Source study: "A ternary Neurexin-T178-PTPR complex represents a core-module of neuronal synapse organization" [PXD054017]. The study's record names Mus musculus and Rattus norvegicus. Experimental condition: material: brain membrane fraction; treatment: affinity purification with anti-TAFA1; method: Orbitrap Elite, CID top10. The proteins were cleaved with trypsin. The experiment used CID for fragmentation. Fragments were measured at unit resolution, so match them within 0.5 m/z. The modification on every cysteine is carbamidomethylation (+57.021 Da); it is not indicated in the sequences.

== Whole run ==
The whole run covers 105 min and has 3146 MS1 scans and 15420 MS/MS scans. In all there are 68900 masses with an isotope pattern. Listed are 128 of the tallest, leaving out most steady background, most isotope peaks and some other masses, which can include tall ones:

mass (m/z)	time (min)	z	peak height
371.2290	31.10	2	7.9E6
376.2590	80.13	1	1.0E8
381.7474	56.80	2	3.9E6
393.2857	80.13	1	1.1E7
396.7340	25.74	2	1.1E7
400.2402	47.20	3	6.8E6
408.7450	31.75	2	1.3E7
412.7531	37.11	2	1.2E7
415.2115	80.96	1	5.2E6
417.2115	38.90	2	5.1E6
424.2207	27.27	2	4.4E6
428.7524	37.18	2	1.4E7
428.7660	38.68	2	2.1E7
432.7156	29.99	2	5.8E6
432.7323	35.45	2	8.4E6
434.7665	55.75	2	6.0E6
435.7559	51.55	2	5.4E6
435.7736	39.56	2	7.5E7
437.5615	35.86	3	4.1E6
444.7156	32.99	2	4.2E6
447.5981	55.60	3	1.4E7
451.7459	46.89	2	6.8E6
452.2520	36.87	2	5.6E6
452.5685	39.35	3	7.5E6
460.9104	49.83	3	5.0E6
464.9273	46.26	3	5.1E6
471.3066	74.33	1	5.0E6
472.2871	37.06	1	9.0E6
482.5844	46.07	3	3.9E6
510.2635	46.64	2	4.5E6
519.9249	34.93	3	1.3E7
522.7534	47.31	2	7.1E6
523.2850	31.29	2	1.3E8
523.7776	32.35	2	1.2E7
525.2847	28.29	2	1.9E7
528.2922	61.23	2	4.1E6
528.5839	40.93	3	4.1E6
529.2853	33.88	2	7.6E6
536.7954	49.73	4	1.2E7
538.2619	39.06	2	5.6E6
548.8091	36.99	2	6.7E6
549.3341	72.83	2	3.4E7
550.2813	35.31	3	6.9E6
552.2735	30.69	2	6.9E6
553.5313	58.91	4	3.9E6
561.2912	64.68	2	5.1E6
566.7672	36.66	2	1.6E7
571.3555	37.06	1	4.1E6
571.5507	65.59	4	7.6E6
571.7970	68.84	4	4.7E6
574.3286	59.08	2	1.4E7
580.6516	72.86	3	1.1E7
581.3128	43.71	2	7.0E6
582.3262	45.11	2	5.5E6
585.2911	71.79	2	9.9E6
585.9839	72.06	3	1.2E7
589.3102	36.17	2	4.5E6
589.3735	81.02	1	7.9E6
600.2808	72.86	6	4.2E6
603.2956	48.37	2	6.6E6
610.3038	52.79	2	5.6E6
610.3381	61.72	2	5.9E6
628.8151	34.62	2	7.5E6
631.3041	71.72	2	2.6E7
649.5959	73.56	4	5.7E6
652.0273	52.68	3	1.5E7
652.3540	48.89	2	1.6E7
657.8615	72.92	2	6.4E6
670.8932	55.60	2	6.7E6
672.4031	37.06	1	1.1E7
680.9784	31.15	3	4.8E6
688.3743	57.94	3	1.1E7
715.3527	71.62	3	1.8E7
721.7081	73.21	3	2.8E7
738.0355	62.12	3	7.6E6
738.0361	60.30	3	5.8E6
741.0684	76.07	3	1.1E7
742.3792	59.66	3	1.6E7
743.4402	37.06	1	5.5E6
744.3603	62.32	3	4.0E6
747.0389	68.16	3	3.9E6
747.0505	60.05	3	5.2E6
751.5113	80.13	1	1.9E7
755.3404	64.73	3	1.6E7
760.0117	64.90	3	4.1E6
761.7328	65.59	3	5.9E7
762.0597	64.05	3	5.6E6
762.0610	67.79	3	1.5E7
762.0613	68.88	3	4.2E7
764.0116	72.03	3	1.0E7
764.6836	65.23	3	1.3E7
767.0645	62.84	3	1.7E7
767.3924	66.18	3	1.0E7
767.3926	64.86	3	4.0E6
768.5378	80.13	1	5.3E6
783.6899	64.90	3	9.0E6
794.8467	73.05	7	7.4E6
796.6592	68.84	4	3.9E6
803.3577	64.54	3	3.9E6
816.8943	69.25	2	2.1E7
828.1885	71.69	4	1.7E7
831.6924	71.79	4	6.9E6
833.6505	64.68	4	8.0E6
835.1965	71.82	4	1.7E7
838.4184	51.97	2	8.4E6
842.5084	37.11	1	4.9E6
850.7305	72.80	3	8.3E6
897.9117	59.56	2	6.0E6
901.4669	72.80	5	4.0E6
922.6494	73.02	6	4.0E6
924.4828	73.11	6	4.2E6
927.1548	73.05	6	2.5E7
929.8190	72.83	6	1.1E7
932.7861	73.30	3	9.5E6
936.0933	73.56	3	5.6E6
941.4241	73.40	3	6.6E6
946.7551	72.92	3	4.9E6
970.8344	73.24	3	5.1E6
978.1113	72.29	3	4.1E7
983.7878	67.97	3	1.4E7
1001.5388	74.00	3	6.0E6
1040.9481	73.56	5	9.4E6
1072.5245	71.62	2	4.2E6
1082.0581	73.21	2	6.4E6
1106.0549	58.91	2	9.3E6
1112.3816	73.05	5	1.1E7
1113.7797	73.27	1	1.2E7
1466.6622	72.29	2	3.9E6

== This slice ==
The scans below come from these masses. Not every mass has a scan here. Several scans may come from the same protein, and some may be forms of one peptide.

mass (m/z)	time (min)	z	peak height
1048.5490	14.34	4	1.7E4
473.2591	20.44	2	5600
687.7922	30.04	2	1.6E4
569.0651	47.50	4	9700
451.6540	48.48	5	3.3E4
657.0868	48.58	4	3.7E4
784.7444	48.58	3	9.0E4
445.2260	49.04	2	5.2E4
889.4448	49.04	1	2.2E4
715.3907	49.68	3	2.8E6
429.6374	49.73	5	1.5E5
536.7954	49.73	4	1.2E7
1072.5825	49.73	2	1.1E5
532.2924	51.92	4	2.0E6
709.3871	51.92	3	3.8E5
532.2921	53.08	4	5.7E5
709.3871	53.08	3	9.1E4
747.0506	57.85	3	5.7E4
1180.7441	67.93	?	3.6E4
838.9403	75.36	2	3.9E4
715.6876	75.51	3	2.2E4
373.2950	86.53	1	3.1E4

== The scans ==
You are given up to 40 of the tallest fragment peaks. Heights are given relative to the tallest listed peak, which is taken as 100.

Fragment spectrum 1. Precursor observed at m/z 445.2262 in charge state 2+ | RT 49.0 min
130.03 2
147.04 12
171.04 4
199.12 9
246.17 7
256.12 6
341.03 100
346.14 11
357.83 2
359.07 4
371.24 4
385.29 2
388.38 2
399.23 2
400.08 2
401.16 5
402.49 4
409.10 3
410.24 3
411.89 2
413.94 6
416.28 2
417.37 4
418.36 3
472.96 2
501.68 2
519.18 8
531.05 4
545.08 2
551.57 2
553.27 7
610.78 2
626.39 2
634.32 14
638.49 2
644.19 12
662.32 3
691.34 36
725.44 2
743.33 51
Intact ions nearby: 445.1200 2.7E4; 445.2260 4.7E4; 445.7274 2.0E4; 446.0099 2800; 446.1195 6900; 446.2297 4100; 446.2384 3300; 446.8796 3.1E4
Assignment: [Formyl]-GLGDCLVK, strong, 85%
From: ADP/ATP translocase 2 (Slc25a5, P51881)
Marked peaks: y(1) = 147.04, y(2) = 246.17, y(4) = 519.18, y(5) = 634.32, y(6) = 691.34, y(6)++ = 346.14, b(2) = 199.12, b(3) = 256.12, b(4) = 371.24, b(5) = 531.05, b(6) = 644.19, b(7) = 743.33, y(1)-NH3 = 130.03, b(7)-H2O = 725.44, a(2) = 171.04

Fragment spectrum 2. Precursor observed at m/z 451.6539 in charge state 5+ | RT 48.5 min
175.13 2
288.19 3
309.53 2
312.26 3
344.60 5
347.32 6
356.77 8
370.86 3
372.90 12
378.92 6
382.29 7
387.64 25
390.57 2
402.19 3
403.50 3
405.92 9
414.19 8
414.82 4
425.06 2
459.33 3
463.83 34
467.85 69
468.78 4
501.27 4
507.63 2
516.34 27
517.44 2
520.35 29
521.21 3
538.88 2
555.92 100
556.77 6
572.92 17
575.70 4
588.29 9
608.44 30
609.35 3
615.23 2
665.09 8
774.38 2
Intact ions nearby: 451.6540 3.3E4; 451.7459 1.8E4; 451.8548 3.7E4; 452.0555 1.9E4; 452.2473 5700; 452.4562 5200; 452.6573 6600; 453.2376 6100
Assignment: KVAAGHELQPLAIVDQRPS[Dehydrated]SR, weak, 40% or KVAAGHELQPLAIVDQRPSS[Dehydrated]R, weak, 40% or KVAAGHELQPLAIVD[Dehydrated]QRPSSR, very weak, 5%
Positional isomers that this scan does not fully resolve.
From: Gap junction alpha-1 protein (Gja1, P23242)
Marked peaks (best match): y(1) = 175.13, y(6)++ = 356.77, y(7)++ = 414.19, y(8)++ = 463.83, y(9)++ = 520.35, y(10)++ = 555.92, b(7)++ = 347.32, b(9)++ = 467.85, b(10)++ = 516.34, b(11)++ = 572.92, b(12)++ = 608.44, b(12)+++ = 405.92

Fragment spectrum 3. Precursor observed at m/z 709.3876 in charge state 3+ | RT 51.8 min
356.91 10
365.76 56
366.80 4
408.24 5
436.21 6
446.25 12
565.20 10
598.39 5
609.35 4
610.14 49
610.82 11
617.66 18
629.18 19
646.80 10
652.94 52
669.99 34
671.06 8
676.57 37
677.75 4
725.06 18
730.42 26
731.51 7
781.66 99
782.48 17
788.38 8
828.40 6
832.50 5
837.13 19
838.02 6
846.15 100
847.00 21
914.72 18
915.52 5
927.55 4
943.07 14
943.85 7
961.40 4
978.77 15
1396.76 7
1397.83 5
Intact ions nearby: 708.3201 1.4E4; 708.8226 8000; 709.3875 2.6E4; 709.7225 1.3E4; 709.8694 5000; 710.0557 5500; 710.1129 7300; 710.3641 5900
Assignment: not identified

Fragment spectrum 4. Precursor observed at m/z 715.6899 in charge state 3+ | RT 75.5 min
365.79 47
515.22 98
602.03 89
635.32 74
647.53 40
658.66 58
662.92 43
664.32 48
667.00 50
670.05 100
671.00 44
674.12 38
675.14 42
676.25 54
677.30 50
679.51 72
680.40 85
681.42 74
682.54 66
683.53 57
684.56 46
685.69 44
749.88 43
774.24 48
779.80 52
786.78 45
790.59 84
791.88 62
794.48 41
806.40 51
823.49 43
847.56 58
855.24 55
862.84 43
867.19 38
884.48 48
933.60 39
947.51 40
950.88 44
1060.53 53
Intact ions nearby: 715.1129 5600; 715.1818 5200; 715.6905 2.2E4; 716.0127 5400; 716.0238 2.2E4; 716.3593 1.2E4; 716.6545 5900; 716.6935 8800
Assignment: IYQGT[Dehydrated]EADSIFSGFLIFPSA, very weak, 10% or IYQGTE[Dehydrated]ADSIFSGFLIFPSA, very weak, 10% or IYQGTEADS[Dehydrated]IFSGFLIFPSA, very weak, 5% or IYQGTEAD[Dehydrated]SIFSGFLIFPSA, very weak, 5%
Positional isomers that this scan does not fully resolve.
From: Complement C1q subcomponent subunit A (C1qa, P98086), if the peptide is right
Marked peaks (best match): y(6) = 647.53, y(7) = 794.48, b(9) = 947.51, b(10) = 1060.53, b(13)++ = 676.25, b(14)++ = 749.88, b(15)++ = 806.40, b(16)++ = 862.84

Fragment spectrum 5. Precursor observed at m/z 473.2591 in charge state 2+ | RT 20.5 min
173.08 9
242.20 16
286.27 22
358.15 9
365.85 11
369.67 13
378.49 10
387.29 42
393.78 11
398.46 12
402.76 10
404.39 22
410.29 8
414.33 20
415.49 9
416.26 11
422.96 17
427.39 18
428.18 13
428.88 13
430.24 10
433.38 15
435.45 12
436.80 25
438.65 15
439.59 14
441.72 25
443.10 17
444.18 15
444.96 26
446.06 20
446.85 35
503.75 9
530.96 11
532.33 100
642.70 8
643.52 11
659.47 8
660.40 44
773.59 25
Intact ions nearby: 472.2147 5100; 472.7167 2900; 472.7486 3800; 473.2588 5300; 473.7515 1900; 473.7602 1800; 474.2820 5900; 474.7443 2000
Assignment: TALQGATQR, very strong, 99%
From: RasGEF domain family, member 1A (Rasgef1a, A0A0N4SVR5)
Marked peaks: y(3) = 404.39, y(5) = 532.33, y(6) = 660.40, y(7) = 773.59, y(8)++ = 422.96, b(2) = 173.08, b(3) = 286.27, b(4) = 414.33, b(7) = 643.52, y(7)++ or y(3)-NH3 = 387.29

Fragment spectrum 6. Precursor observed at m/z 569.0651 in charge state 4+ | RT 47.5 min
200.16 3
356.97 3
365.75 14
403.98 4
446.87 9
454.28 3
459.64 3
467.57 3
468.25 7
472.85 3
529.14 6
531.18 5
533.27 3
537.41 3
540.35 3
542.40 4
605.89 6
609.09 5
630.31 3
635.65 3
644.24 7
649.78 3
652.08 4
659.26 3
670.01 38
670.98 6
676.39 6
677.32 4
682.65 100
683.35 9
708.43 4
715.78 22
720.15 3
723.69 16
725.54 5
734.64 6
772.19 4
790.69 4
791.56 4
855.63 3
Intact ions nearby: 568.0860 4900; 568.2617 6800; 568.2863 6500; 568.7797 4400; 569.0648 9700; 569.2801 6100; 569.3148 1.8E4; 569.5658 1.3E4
Assignment: KVAAGHELQ[Deamidated]PLAIVDQRPSSR, strong, 95%
From: Gap junction alpha-1 protein (Gja1, P23242)
Marked peaks: y(6)++ = 365.75, y(12)++ = 670.01, y(12)+++ = 446.87, y(13)++ = 734.64, y(15)++ = 855.63, y(19)+++ = 682.65, y(20)+++ = 715.78, b(7)-NH3 = 676.39, a(2) = 200.16

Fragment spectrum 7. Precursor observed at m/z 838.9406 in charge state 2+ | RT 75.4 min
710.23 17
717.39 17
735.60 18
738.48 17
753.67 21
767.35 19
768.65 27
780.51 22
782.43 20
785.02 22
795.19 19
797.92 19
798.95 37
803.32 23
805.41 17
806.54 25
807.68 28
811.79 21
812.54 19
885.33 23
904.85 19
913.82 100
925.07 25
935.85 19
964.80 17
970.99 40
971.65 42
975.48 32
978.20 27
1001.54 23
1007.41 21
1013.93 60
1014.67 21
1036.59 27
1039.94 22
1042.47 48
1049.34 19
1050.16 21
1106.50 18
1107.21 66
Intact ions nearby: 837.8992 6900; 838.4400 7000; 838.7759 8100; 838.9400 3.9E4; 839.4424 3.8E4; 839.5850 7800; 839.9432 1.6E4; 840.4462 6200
Assignment: unknown

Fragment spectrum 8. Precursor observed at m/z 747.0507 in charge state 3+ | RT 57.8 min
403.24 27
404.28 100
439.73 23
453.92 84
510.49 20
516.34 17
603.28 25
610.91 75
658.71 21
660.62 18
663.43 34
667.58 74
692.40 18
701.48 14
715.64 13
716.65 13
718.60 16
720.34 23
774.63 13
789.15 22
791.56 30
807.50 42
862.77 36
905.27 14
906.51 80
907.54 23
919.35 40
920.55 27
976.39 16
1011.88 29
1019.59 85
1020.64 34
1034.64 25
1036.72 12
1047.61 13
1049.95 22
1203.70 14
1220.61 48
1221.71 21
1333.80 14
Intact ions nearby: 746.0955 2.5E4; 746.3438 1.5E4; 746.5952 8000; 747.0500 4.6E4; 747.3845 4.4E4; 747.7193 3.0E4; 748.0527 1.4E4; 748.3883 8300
Assignment: unidentified

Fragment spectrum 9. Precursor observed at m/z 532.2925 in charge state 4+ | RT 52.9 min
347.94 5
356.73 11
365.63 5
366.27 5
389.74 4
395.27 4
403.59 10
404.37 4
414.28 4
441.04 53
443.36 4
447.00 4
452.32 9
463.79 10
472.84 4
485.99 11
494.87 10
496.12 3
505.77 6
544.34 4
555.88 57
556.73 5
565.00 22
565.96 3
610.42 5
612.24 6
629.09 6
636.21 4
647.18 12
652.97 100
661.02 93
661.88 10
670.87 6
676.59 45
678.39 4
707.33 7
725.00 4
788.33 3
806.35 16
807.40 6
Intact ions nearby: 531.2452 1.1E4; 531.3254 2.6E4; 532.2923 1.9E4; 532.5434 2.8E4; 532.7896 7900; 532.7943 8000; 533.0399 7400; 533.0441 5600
Assignment: none found

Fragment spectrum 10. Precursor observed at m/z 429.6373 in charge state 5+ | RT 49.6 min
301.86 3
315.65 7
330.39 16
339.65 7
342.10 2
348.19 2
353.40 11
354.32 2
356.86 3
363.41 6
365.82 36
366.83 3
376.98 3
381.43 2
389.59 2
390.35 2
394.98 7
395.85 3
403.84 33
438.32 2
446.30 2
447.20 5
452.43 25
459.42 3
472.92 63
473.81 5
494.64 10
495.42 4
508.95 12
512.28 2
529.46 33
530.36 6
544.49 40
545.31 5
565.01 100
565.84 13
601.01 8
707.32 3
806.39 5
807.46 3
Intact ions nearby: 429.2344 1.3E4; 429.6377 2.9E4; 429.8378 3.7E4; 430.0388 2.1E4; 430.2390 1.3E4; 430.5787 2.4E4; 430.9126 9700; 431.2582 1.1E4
Assignment: VAAGHELQPLAIVDQRPSSR, very strong, 99%
From: Gap junction alpha-1 protein (Gja1, P23242)
Marked peaks: y(4) = 446.30, y(6)++ = 365.82, y(8)++ = 472.92, y(9)++ = 529.46, y(10)++ = 565.01, b(8) = 806.39, b(8)++ = 403.84, b(9)++ = 452.43, b(10)++ = 508.95, b(11)++ = 544.49, b(12)++ = 601.01, b(8) iso1 = 807.46

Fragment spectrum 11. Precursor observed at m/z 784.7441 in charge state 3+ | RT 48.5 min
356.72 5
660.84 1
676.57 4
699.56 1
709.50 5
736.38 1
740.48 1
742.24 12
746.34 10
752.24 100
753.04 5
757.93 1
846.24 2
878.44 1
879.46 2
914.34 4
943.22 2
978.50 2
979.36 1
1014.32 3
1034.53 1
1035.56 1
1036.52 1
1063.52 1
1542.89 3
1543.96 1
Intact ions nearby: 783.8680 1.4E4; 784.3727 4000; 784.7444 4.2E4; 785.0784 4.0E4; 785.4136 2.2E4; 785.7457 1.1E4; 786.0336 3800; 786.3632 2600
Assignment: KVAAGHELQPLAIVDQRPSS[Phospho]R, weak, 40% or KVAAGHELQPLAIVDQRPS[Phospho]SR, weak, 40%
Positional isomers that this scan does not fully resolve.
From: Gap junction alpha-1 protein (Gja1, P23242), if the peptide is right
Marked peaks (best match): y(20)+++ = 742.24, b(15) = 1542.89, y(6)-H3PO4++ = 356.72, y(17)-H3PO4++ = 943.22, y(19)-H3PO4++ = 1014.32, parent-H3PO4+++ = 752.24, b(15) iso1 = 1543.96

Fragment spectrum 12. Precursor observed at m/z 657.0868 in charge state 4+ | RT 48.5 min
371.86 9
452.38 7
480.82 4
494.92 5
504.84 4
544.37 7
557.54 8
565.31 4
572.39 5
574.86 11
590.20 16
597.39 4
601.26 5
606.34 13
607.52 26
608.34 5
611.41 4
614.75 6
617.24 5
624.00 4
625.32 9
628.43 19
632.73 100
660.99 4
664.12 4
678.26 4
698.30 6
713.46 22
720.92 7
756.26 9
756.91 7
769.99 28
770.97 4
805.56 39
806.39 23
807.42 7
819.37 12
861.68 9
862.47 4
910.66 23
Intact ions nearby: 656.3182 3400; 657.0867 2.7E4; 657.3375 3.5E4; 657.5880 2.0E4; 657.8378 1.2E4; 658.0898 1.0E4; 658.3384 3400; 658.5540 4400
Assignment: VAAGHELQPLAIVDQRPSSRASS[Phospho]R, very weak, 25% or VAAGHELQPLAIVDQRPSSRAS[Phospho]SR, very weak, 20% or VAAGHELQPLAIVDQRPSS[Phospho]RASSR, very weak, 20% or VAAGHELQPLAIVDQRPS[Phospho]SRASSR, very weak, 20%
Positional isomers that this scan does not fully resolve.
From: Gap junction alpha-1 protein (Gja1, P23242)
Marked peaks (best match): y(10)++ = 606.34, y(12)++ = 713.46, y(13)++ = 769.99, y(14)++ = 805.56, y(16)++ = 910.66, y(16)+++ = 607.52, y(22)+++ = 819.37, b(6) = 565.31, b(7) = 678.26, b(9)++ = 452.38, b(11)++ = 544.37, b(18)+++ = 628.43, y(10)-H3PO4++ = 557.54, y(13)-H3PO4++ = 720.92, y(16)-H3PO4++ or y(15)++ = 861.68, parent-H3PO4++++ = 632.73

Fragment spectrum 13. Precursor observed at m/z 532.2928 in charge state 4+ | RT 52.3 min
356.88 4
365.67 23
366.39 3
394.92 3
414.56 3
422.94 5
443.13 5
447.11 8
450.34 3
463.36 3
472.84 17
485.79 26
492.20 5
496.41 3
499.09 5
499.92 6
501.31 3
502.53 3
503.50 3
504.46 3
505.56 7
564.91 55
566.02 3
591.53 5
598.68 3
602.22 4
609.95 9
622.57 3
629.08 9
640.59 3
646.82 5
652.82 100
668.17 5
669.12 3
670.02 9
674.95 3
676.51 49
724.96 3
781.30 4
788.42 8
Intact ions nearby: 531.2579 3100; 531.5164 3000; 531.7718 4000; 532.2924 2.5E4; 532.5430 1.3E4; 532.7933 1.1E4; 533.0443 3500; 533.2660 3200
Against scan 10, this peptide measures about 18.01 Da lighter. Shared peaks include scan 10's y(6)++, y(8)++ and y(10)++. Shifted by that mass: that scan's b(8) to 788.42.
Assignment: VAAGHE[Dehydrated]LQPLAIVDQRPSSR, moderate, 80%
From: Gap junction alpha-1 protein (Gja1, P23242), if the peptide is right
Marked peaks: y(5) = 602.22, y(6)++ = 365.67, y(8)++ = 472.84, y(10)++ = 564.91, y(12)++ = 670.02, y(12)+++ = 447.11, y(16)+++ = 609.95, y(17)+++ = 629.08, y(18)+++ = 652.82, y(19)+++ = 676.51, b(8) = 788.42

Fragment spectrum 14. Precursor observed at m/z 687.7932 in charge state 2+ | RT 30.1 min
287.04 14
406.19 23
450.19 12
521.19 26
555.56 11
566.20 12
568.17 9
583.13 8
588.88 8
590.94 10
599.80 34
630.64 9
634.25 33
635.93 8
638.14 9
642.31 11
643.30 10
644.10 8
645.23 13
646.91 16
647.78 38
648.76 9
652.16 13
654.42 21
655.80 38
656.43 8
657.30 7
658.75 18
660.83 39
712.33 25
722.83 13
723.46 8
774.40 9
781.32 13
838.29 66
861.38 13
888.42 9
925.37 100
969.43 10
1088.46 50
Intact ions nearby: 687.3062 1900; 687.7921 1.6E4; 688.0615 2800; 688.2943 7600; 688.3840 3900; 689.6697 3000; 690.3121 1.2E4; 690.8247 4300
Assignment: TGQYSGM[Oxidation]LDCAR, very strong, 99%
From: Mitochondrial adenyl nucleotide antiporter SLC25A25 (Slc25a25, A2ASZ8)
Marked peaks: y(3) = 406.19, y(4) = 521.19, y(5) = 634.25, y(6) = 781.32, y(7) = 838.29, y(8) = 925.37, y(9) = 1088.46, b(3) = 287.04, b(4) = 450.19, b(9) = 969.43, y(10)-H2O++ = 599.80, b(7)-H2O = 723.46, a(6) = 566.20

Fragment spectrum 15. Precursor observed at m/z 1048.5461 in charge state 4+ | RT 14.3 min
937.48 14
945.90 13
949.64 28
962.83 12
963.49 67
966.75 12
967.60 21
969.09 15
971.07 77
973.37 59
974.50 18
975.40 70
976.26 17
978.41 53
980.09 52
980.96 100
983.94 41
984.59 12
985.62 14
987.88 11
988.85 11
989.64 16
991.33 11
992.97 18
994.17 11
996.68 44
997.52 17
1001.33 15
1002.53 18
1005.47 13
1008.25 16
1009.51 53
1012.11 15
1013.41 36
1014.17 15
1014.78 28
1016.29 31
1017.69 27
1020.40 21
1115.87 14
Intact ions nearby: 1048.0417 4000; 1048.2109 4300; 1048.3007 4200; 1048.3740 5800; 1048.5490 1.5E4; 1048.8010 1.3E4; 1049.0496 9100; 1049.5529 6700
Assignment: no reliable match

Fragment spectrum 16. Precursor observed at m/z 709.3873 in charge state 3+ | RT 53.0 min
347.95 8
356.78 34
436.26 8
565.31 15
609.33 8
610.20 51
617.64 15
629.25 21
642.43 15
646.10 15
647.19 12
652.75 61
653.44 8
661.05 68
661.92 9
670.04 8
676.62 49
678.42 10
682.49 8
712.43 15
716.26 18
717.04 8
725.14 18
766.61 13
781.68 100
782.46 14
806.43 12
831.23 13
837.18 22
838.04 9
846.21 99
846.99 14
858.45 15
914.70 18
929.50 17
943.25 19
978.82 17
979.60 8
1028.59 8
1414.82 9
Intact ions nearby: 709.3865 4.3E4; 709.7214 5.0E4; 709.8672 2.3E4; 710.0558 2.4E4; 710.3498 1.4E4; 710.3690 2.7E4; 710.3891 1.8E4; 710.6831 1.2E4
Assignment: VAAGHELQPLAIVDQRPS[Dehydrated]SR, very weak, 20% or VAAGHELQPLAIVDQRPSS[Dehydrated]R, very weak, 20%
Positional isomers that this scan does not fully resolve.
From: Gap junction alpha-1 protein (Gja1, P23242), if the peptide is right
Marked peaks (best match): y(6) = 712.43, y(6)++ = 356.78, y(12)++ = 661.05, y(13)++ = 725.14, y(14)++ = 781.68, y(15)++ = 846.21, y(16)++ = 914.70, y(16)+++ = 610.20, y(17)++ = 943.25, y(17)+++ = 629.25, y(18)++ = 978.82, y(18)+++ = 652.75, y(19)+++ = 676.62, b(5) = 436.26, b(6) = 565.31, b(7) = 678.42, b(8) = 806.43, b(14) = 1414.82, y(6)-H2O++ = 347.95, y(15)-H2O++ = 837.18

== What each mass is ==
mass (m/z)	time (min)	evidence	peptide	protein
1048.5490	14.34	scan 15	unknown	-
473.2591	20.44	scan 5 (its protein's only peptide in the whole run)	TALQGATQR	Rasgef1a (rests on one peptide)
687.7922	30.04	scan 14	TGQYSGM[Oxidation]LDCAR	Slc25a25
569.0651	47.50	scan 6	KVAAGHELQ[Deamidated]PLAIVDQRPSSR	Gja1
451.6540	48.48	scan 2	KVAAGHELQPLAIVDQRPS[Dehydrated]SR (site uncertain)	Gja1
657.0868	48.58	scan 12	VAAGHELQPLAIVDQRPSSRASS[Phospho]R (site uncertain)	Gja1
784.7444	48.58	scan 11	KVAAGHELQPLAIVDQRPSS[Phospho]R (only a guess)	Gja1, if the peptide is right
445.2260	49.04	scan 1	[Formyl]-GLGDCLVK	Slc25a5
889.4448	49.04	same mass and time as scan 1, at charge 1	[Formyl]-GLGDCLVK	Slc25a5
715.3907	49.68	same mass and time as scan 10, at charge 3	VAAGHELQPLAIVDQRPSSR	Gja1
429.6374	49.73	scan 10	VAAGHELQPLAIVDQRPSSR	Gja1
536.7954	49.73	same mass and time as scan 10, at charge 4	VAAGHELQPLAIVDQRPSSR	Gja1
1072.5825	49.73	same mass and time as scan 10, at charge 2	VAAGHELQPLAIVDQRPSSR	Gja1
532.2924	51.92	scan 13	VAAGHE[Dehydrated]LQPLAIVDQRPSSR (uncertain)	Gja1, if the peptide is right
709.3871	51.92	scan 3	unknown	-
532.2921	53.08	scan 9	unknown	-
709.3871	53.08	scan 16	VAAGHELQPLAIVDQRPS[Dehydrated]SR (only a guess)	Gja1, if the peptide is right
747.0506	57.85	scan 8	unknown	-
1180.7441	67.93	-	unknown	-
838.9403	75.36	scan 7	unknown	-
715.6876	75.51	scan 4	IYQGT[Dehydrated]EADSIFSGFLIFPSA (only a guess)	C1qa, if the peptide is right
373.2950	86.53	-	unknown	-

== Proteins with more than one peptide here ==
- Scans 2, 6, 10 and 12: 3 peptides of Gap junction alpha-1 protein (Gja1, P23242). These scans cover residues 346-370 of its 382 residues. Scans 11, 13 and 16 may belong here too.